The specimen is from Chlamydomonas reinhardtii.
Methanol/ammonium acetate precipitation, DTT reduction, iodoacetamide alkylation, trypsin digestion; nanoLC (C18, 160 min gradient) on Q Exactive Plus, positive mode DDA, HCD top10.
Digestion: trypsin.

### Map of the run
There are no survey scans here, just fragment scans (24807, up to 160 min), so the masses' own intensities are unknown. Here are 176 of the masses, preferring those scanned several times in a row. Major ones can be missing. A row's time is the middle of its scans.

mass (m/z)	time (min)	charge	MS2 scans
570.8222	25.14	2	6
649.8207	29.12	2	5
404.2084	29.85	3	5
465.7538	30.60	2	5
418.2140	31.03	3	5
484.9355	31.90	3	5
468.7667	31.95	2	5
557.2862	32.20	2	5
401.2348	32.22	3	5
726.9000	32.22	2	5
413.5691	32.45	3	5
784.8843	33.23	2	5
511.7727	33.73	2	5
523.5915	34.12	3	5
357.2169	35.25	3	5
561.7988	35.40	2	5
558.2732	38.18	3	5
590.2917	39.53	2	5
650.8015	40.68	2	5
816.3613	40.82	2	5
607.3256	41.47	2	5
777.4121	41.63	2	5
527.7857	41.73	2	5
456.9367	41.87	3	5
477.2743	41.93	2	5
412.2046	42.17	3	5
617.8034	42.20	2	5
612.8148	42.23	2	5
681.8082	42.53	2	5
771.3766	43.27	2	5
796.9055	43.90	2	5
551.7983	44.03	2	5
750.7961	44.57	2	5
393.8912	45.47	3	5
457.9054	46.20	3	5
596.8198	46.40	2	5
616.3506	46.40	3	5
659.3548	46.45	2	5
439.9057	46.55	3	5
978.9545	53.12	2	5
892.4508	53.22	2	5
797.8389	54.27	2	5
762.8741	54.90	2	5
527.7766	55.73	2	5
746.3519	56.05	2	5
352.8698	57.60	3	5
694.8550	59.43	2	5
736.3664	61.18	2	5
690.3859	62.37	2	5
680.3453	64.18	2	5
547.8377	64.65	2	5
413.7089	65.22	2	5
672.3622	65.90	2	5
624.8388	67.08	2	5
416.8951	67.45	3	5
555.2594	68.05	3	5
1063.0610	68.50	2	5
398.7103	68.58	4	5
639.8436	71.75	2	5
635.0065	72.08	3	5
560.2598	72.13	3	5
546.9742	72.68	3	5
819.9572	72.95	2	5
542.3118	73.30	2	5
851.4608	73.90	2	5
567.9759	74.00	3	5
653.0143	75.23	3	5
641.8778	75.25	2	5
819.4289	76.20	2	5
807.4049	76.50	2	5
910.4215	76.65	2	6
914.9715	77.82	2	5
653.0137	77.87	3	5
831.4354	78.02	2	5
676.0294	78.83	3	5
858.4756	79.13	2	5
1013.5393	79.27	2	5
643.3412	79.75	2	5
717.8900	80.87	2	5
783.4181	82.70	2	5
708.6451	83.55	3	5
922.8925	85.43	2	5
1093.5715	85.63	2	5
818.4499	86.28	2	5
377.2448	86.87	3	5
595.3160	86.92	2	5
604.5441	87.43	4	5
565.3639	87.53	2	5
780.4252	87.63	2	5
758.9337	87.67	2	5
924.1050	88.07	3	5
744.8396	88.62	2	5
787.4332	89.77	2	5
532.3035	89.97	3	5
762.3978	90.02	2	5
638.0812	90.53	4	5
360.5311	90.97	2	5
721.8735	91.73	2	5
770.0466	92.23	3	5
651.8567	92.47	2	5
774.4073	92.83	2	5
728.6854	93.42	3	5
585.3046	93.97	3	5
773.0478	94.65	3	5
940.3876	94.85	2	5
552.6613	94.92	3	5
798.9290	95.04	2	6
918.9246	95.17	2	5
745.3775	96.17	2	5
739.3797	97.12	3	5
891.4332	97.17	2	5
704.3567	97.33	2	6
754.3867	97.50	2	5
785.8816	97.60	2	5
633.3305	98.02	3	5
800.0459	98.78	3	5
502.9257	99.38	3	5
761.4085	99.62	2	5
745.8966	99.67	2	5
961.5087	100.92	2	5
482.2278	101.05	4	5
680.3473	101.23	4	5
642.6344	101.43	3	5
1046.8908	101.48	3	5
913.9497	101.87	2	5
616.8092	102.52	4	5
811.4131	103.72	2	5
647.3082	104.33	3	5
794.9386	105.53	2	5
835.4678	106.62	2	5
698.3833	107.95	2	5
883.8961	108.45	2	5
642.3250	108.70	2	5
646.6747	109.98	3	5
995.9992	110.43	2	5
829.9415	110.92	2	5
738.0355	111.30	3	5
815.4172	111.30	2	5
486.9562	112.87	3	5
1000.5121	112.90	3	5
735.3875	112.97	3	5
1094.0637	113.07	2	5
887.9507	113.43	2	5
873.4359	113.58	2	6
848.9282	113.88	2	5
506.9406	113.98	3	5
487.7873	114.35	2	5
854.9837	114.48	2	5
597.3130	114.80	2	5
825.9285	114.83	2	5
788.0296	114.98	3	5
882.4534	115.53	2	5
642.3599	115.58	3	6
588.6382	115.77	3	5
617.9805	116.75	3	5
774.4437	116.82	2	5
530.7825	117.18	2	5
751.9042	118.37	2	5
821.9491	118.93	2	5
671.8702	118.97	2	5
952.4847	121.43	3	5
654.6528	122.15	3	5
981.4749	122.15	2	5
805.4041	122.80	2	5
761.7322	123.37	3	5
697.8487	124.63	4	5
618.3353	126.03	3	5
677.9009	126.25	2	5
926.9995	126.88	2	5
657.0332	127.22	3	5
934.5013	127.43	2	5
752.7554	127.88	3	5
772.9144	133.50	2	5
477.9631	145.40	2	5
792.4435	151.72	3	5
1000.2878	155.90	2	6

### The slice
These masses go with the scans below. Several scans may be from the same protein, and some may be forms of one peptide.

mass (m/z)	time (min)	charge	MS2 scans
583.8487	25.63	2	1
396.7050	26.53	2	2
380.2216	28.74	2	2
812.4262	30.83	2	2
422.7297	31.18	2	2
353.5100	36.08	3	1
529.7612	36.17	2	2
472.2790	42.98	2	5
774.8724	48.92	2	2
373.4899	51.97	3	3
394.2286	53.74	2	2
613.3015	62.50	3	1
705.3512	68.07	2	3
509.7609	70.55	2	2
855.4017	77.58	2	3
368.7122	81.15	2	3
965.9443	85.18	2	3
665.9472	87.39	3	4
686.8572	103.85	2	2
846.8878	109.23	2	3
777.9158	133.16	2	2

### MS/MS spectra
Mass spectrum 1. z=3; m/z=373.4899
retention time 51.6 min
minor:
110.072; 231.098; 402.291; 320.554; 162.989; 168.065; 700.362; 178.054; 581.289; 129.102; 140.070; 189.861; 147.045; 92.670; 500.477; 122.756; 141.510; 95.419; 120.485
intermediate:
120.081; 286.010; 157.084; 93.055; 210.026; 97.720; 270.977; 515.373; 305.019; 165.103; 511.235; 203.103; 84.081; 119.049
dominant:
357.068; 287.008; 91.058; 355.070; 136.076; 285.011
Possible identities:
* YFC[+57.0215]HFC[+57.0215]GK (possible)
Fragment assignments: imm. K-NH3 = 84.081, imm. H = 110.072, imm. F = 120.081, y1-H2O = 129.102, imm. Y = 136.076, y4 = 511.235

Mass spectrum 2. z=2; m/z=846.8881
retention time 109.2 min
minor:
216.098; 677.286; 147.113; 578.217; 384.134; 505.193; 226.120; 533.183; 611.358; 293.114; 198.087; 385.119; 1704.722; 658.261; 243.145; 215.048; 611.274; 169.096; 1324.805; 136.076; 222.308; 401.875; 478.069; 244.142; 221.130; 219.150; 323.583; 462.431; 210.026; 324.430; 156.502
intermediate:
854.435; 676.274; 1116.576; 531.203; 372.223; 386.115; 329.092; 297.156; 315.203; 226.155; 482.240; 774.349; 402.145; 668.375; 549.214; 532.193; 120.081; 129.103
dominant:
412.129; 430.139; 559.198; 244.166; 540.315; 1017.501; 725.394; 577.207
Possible identities:
* C[+39.9949]ANTFVYEGGAPAGAPK (likely)
Fragment assignments: imm. F = 120.081, y1-H2O = 129.103, imm. Y = 136.076, y1 = 147.113, int(AP) = 169.096, int(NT-H2O) = 198.087, b2 = 215.048, int(NT) = 216.098, int(GAP) = 226.120, y2-H2O = 226.155, y2 = 244.166, int(YE) = 293.114, int(GAPA) = 297.156, y3 = 315.203, b3 = 329.092, y4 = 372.223, a4 = 402.145, b4-H2O = 412.129, b4 = 430.139, y6 = 540.315, a5 = 549.214, b5-H2O = 559.198, b5 = 577.207, b6-H2O = 658.261, y8 = 668.375, b6 = 676.274, y9 = 725.394, y10 = 854.435, y11 = 1017.501, y12 = 1116.576

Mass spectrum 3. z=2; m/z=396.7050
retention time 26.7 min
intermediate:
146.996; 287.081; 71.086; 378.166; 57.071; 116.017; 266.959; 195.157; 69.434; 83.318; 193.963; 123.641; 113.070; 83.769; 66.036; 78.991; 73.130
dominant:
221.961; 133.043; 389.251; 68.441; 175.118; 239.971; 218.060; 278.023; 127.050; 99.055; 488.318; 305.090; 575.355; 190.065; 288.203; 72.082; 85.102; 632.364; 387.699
Possible identities:
* C[+57.0215]GSVTIR (confident)
Fragment assignments: imm. V = 72.082, a1 = 133.043, y1 = 175.118, a2 = 190.065, b2 = 218.060, b3-H2O = 287.081, y2 = 288.203, b3 = 305.090, precursor-H2O²⁺ = 387.699, y3 = 389.251, y4 = 488.318, y5 = 575.355, y6 = 632.364

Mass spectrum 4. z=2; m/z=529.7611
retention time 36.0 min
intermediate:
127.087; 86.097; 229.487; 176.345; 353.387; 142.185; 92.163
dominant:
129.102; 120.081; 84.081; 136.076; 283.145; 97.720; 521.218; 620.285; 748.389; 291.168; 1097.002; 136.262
Possible identities:
* FYKVDDSGK (confident)
Fragment assignments: imm. K-NH3 = 84.081, imm. F = 120.081, y1-H2O = 129.102, imm. Y = 136.076, a2 = 283.145, y3 = 291.168, y5 = 521.218, y6 = 620.285, y7 = 748.389

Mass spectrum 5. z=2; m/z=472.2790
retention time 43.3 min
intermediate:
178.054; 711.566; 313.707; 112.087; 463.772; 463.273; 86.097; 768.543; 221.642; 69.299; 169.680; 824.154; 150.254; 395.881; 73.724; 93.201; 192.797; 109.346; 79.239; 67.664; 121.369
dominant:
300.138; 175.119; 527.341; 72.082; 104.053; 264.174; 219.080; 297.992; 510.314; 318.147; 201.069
Possible identities:
* MSVVPVRR (probable)
Fragment assignments: imm. V = 72.082, imm. M = 104.053, imm. R-NH3 = 112.087, y1 = 175.119, b2-H2O = 201.069, b2 = 219.080, y4²⁺ = 264.174, b3-H2O = 300.138, y5²⁺ = 313.707, b3 = 318.147, precursor-H2O²⁺ = 463.273, precursor-H2O²⁺+i = 463.772, y4-NH3 = 510.314, y4 = 527.341

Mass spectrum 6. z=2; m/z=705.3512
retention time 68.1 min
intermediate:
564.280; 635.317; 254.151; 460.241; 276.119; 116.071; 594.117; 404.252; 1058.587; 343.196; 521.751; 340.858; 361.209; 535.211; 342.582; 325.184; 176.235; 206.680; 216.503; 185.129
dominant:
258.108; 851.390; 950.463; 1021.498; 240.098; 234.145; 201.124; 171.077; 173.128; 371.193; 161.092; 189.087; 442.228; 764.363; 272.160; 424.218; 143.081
Possible identities:
* STSLAVSEAC[+57.0215]GISK (confident)
Fragment assignments: a2 = 161.092, b2-H2O = 171.077, int(SL-CO) = 173.128, int(LA) = 185.129, b2 = 189.087, int(SL) = 201.124, y2 = 234.145, int(SLA-H2O) = 254.151, b3-H2O = 258.108, int(SLA) = 272.160, b3 = 276.119, b4-H2O = 371.193, y4 = 404.252, b5-H2O = 442.228, b5 = 460.241, y5 = 564.280, y6 = 635.317, y7 = 764.363, y8 = 851.390, y9 = 950.463, y10 = 1021.498

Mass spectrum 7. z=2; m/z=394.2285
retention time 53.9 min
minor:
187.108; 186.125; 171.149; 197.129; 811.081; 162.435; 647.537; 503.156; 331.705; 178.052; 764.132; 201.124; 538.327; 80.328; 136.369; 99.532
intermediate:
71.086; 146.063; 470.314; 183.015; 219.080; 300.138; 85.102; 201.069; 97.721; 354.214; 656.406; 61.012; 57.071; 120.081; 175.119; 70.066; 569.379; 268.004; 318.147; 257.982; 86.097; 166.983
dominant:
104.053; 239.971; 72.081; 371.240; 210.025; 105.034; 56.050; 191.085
Relative to scan 5, this peptide measures about 156.10 Da lighter. Recurring here: that scan's b2, b3 and y1. Shifted by that mass: that scan's y4 to 371.240 (y3 here).
Possible identities:
* MSVVPVR (confident)
Fragment assignments: imm. P = 70.066, imm. V = 72.081, imm. M = 104.053, y1 = 175.119, int(SV) = 187.108, a2 = 191.085, int(VP) = 197.129, b2-H2O = 201.069, b2 = 219.080, b3-H2O = 300.138, b3 = 318.147, y3-NH3 = 354.214, y3 = 371.240, y4 = 470.314, y5 = 569.379, y6 = 656.406

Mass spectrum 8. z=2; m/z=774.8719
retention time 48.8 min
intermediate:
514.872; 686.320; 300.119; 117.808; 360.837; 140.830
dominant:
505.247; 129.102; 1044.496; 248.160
Possible identities:
* KEDEEKWVPC[+57.0215]TK (possible)
Fragment assignments: y1-H2O = 129.102, y2 = 248.160, y4 = 505.247, b8 = 1044.496

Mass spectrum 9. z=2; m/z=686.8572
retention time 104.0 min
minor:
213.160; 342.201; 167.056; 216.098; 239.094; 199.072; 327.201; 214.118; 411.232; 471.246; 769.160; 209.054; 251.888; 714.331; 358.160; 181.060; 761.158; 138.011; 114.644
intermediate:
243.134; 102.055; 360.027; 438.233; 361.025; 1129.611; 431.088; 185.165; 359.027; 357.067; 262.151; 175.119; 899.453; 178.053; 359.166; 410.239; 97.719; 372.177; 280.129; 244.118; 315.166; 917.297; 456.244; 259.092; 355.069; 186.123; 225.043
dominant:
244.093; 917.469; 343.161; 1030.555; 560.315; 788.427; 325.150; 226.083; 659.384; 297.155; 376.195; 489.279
Possible identities:
* ENVLEEVAINSR (confident)
Fragment assignments: a1 = 102.055, y1 = 175.119, int(VL-CO) = 185.165, int(NV-CO) = 186.123, int(VL) = 213.160, int(NV) = 214.118, a2 = 216.098, b2-H2O = 226.083, int(LE) = 243.134, b2 = 244.093, int(EE) = 259.092, y2 = 262.151, a3 = 315.166, b3-H2O = 325.150, int(NVL) = 327.201, int(VLE) = 342.201, b3 = 343.161, int(EEV) = 358.160, y3-NH3 = 359.166, int(LEE) = 372.177, y3 = 376.195, b4-H2O = 438.233, b4 = 456.244, int(VLEE) = 471.246, y4 = 489.279, y5 = 560.315, y6 = 659.384, b6 = 714.331, y7 = 788.427, y8-H2O = 899.453, y8 = 917.469, y9 = 1030.555

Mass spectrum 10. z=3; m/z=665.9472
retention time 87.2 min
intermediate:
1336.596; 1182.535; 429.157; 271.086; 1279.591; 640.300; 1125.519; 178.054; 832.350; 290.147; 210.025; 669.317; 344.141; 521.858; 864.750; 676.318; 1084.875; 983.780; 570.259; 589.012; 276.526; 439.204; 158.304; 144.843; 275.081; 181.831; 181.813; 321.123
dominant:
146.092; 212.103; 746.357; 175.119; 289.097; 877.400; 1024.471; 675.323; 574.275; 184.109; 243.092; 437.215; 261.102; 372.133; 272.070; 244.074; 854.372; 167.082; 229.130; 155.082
Possible identities:
* QC[+57.0215]PNC[+57.0215]GPGTFMATHFDR (confident)
Fragment assignments: int(GP) = 155.082, y1 = 175.119, int(PN-CO) = 184.109, int(PN) = 212.103, a2 = 261.102, b2-H2O = 271.086, b2-NH3 = 272.070, int(NC[+57.0215]) = 275.081, b2 = 289.097, y2 = 290.147, int(C[+57.0215]PN) = 372.133, int(PNC[+57.0215]G) = 429.157, y3 = 437.215, y7²⁺ = 439.204, y4 = 574.275, y11²⁺ = 640.300, y5 = 675.323, y6 = 746.357, y15²⁺ = 854.372, y7 = 877.400, y8 = 1024.471, y9 = 1125.519, y10 = 1182.535, y11 = 1279.591

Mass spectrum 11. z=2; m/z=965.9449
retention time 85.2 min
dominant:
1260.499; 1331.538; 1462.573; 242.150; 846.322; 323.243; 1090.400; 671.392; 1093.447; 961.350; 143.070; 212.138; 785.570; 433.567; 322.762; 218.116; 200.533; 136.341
Possible identities:
* KVLQMAGIEDC[+57.0215]YTC[+57.0215]SR (probable)
Fragment assignments: int(LQ) = 242.150, b3-H2O = 323.243, b6 = 671.392, y6 = 846.322, y7 = 961.350, y8 = 1090.400, y10 = 1260.499, y11 = 1331.538, y12 = 1462.573

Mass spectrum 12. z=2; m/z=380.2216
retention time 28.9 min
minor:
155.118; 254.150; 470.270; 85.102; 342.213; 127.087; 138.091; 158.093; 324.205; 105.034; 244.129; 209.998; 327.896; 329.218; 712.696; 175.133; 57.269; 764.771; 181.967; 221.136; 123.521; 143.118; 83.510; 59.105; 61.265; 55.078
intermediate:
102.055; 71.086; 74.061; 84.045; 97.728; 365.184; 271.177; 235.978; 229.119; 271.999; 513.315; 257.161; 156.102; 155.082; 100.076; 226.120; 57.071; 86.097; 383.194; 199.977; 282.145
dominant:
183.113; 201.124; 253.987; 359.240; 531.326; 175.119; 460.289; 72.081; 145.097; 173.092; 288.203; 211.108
Possible identities:
* EVATAIR (probable)
Fragment assignments: imm. V = 72.081, imm. T = 74.061, imm. E-H2O = 84.045, imm. L/I = 86.097, a1 = 102.055, int(AT-CO) = 145.097, int(AT-H2O) = 155.082, y1-NH3 = 158.093, int(AT) = 173.092, y1 = 175.119, a2 = 201.124, b2-H2O = 211.108, int(ATA-H2O) = 226.120, b2 = 229.119, int(ATA) = 244.129, y5-H2O²⁺ = 257.161, y2-NH3 = 271.177, b3-H2O = 282.145, y2 = 288.203, y3-NH3 = 342.213, y3 = 359.240, b4-H2O = 383.194, y4 = 460.289, y5-H2O = 513.315, y5 = 531.326

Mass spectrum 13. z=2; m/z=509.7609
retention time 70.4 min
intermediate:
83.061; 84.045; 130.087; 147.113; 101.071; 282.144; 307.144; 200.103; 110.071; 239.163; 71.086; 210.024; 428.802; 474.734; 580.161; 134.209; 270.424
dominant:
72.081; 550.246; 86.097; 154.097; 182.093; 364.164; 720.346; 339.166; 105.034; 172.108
Possible identities:
* QAVGIWGC[+57.0215]K (confident)
Fragment assignments: imm. V = 72.081, imm. Q-NH3 = 84.045, imm. L/I = 86.097, a1 = 101.071, y1-NH3 = 130.087, y1 = 147.113, a2 = 172.108, b2-H2O = 182.093, b2 = 200.103, b3-NH3 = 282.144, y2 = 307.144, b4-NH3 = 339.166, y3 = 364.164, y4 = 550.246, y6 = 720.346

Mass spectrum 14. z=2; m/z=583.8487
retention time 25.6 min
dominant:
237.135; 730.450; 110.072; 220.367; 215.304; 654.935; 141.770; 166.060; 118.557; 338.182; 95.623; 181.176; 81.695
Possible identities:
* VHTVPTKVTGK (probable)
Fragment assignments: imm. H = 110.072, b2 = 237.135, b3 = 338.182, y7 = 730.450

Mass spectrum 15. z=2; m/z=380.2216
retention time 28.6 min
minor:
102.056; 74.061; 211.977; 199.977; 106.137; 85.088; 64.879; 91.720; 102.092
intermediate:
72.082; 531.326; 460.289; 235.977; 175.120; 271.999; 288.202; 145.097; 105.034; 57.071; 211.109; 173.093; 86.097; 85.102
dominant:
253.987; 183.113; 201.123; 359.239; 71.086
The same precursor as scan 12 and at about the same time. Shared peaks include that scan's y1, y2, y3, y4 and y5.
Possible identities:
* EVATAIR (probable)
Fragment assignments: imm. V = 72.082, imm. T = 74.061, imm. L/I = 86.097, a1 = 102.056, y1 = 175.120, a2 = 201.123, b2-H2O = 211.109, y2 = 288.202, y3 = 359.239, y4 = 460.289, y5 = 531.326

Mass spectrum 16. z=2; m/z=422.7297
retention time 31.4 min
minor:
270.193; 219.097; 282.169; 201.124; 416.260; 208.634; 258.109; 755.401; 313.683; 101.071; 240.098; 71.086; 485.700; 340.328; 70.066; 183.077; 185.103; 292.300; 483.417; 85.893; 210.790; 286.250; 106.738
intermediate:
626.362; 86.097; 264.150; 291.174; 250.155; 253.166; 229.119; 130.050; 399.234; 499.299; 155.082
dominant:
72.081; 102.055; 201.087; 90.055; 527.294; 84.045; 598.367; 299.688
Possible identities:
* LREQVEA (confident)
Fragment assignments: imm. V = 72.081, imm. E-H2O = 84.045, imm. L/I = 86.097, y1 = 90.055, imm. Q = 101.071, imm. E = 102.055, y2-H2O = 201.087, int(VE-CO) = 201.124, y2 = 219.097, int(VE) = 229.119, int(EQ-H2O) = 240.098, b2-NH3 = 253.166, int(EQ) = 258.109, b4²⁺ = 264.150, b2 = 270.193, b5²⁺ = 313.683, b3 = 399.234, a4 = 499.299, b4 = 527.294, a5 = 598.367, b5 = 626.362, b6 = 755.401

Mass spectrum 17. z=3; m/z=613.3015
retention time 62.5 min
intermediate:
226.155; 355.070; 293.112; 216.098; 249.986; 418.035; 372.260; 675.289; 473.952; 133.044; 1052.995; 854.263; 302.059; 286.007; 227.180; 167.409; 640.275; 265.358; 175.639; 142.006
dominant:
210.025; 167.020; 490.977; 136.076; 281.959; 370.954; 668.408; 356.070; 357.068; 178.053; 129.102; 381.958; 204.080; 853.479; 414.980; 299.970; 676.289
Possible identities:
* C[+57.0215]ANTFVYEGGAPAGAPKK (possible)
Fragment assignments: y1-H2O = 129.102, a1 = 133.044, imm. Y = 136.076, a2 = 204.080, y3 = 372.260, y7 = 668.408, b6-H2O = 675.289, b6-NH3 = 676.289, y10 = 853.479

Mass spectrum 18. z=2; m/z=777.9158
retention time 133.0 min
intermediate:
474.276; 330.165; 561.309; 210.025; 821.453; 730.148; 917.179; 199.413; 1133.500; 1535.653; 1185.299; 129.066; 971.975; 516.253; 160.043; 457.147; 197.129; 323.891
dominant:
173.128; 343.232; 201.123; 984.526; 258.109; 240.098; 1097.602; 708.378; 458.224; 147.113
Possible identities:
* SLEQIYLFSMPVK (confident)
Fragment assignments: y1 = 147.113, a2 = 173.128, int(PV) = 197.129, b2 = 201.123, int(EQ-H2O) = 240.098, int(EQ) = 258.109, b3 = 330.165, y3 = 343.232, b4 = 458.224, y4 = 474.276, y5 = 561.309, y6 = 708.378, y7 = 821.453, y8 = 984.526, y9 = 1097.602

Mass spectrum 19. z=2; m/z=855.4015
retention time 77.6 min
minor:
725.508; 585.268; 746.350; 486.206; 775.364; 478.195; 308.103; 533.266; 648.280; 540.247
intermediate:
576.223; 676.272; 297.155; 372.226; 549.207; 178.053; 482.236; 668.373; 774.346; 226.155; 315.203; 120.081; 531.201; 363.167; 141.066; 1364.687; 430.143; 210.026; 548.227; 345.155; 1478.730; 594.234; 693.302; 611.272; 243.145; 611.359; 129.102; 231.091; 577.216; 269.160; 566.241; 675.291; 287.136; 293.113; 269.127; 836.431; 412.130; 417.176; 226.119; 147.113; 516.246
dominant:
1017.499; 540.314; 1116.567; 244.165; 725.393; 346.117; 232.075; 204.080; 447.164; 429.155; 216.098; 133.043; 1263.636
Possible identities:
* C[+57.0215]ANTFVYEGGAPAGAPK (confident)
Fragment assignments: imm. F = 120.081, y1-H2O = 129.102, a1 = 133.043, y1 = 147.113, a2 = 204.080, int(NT) = 216.098, int(GAP) = 226.119, y2-H2O = 226.155, b2 = 232.075, y2 = 244.165, int(ANT-H2O) = 269.127, int(ANT) = 287.136, int(YE) = 293.113, int(GAPA) = 297.155, y3 = 315.203, int(NTF-H2O) = 345.155, b3 = 346.117, int(NTF) = 363.167, y4 = 372.226, b4-H2O = 429.155, b4-NH3 = 430.143, b4 = 447.164, y6 = 540.314, a5 = 566.241, b5-H2O = 576.223, b5 = 594.234, y8 = 668.373, b6-H2O = 675.291, b6-NH3 = 676.272, b6 = 693.302, y9 = 725.393, y10-H2O = 836.431, y11 = 1017.499, y12 = 1116.567, y13 = 1263.636, y14 = 1364.687, y15 = 1478.730

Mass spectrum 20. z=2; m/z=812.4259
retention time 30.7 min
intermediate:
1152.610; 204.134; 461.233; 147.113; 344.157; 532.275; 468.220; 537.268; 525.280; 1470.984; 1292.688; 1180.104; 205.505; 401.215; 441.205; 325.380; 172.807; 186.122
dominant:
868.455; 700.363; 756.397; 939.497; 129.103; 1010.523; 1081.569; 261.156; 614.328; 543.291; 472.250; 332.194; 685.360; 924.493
Possible identities:
* KSGGAAAAAAPAPAAEAGGK (confident)
Fragment assignments: y1-H2O = 129.103, y1 = 147.113, y2-H2O = 186.122, y2 = 204.134, y3 = 261.156, y4 = 332.194, b5 = 401.215, y5 = 461.233, b6 = 472.250, b7-H2O = 525.280, y6 = 532.275, int(PAPAAE) = 537.268, b7 = 543.291, b8 = 614.328, b9 = 685.360, y8 = 700.363, b10 = 756.397, y10 = 868.455, b12 = 924.493, y11 = 939.497, y12 = 1010.523, y13 = 1081.569, y14 = 1152.610

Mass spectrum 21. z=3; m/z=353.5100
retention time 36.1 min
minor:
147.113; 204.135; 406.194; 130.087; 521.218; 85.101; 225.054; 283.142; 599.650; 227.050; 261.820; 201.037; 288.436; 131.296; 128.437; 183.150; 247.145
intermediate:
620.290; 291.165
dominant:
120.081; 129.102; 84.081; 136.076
The same neutral mass as scan 4, at another charge and at about the same time. The peaks in common include that scan's y3, y5 and y6.
Possible identities:
* FYKVDDSGK (confident)
Fragment assignments: imm. K-NH3 = 84.081, imm. F = 120.081, y1-H2O = 129.102, y1-NH3 = 130.087, imm. Y = 136.076, y1 = 147.113, y2 = 204.135, a2 = 283.142, y3 = 291.165, y4 = 406.194, y5 = 521.218, y6 = 620.290

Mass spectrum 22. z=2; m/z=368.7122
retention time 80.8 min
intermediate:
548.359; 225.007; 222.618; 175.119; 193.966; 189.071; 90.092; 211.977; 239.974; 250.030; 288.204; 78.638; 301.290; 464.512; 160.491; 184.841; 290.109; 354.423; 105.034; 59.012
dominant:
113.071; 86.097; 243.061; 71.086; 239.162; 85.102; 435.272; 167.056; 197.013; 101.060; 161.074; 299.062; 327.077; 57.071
Possible identities: unassigned

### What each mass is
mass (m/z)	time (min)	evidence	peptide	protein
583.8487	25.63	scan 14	VHTVPTKVTGK	Small ribosomal subunit protein uS5 (A0A2K3E794)
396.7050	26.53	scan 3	C[+57.0215]GSVTIR	Small ribosomal subunit protein uS5 (A0A2K3E794)
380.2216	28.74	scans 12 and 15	EVATAIR	Small ribosomal subunit protein uS5 (A0A2K3E794)
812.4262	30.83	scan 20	KSGGAAAAAAPAPAAEAGGK	Uncharacterized protein (A8HVK4)
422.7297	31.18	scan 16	LREQVEA	Uncharacterized protein (A8HY08)
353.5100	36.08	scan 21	FYKVDDSGK	Uncharacterized protein (A8HVK4)
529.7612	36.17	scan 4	FYKVDDSGK	Uncharacterized protein (A8HVK4)
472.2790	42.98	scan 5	MSVVPVRR	Small ribosomal subunit protein uS5 (A0A2K3E794)
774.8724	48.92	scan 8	KEDEEKWVPC[+57.0215]TK (uncertain)	Small ribosomal subunit protein uS5 (A0A2K3E794), if the peptide is right
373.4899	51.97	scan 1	YFC[+57.0215]HFC[+57.0215]GK (uncertain)	Uncharacterized protein (A8HY08), if the peptide is right
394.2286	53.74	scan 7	MSVVPVR	Small ribosomal subunit protein uS5 (A0A2K3E794)
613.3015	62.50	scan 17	C[+57.0215]ANTFVYEGGAPAGAPKK (uncertain)	Uncharacterized protein (A8HVK4), if the peptide is right
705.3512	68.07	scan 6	STSLAVSEAC[+57.0215]GISK	Uncharacterized protein (A8J3J1)
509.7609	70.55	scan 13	QAVGIWGC[+57.0215]K	Uncharacterized protein (A8HY08)
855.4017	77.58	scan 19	C[+57.0215]ANTFVYEGGAPAGAPK	Uncharacterized protein (A8HVK4)
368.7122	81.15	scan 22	no label	-
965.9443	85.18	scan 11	KVLQMAGIEDC[+57.0215]YTC[+57.0215]SR	Small ribosomal subunit protein uS5 (A0A2K3E794)
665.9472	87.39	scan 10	QC[+57.0215]PNC[+57.0215]GPGTFMATHFDR	Uncharacterized protein (A8HVK4)
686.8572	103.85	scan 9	ENVLEEVAINSR	Uncharacterized protein (A8J3J1)
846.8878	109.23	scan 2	C[+39.9949]ANTFVYEGGAPAGAPK (uncertain)	Uncharacterized protein (A8HVK4), if the peptide is right
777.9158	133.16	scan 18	SLEQIYLFSMPVK	Small ribosomal subunit protein uS5 (A0A2K3E794)

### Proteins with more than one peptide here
- Scans 3, 5, 7, 11, 12, 14, 15 and 18: 7 peptides of Small ribosomal subunit protein uS5 (CHLRE_01g039250v5, A0A2K3E794). These scans cover residues 75-87, 144-150, 158-165, 175-192 and 210-225 of its 286 residues. Scan 8 may belong here too.
- Scans 4, 10, 19, 20 and 21: 4 peptides of Uncharacterized protein (CHLRE_06g273600v5, A8HVK4). These scans cover residues 103-111, 118-134 and 140-176 of its 182 residues. Scans 2 and 17 may belong here too.
- Scans 6 and 9: 2 peptides of Uncharacterized protein (CHLRE_16g674350v5, A8J3J1). These scans cover residues 28-41 and 76-87 of its 124 residues.
- Scans 13 and 16: 2 peptides of Uncharacterized protein (CHLRE_06g257150v5, A8HY08). These scans cover residues 50-58 and 86-92 of its 92 residues. Scan 1 may belong here too.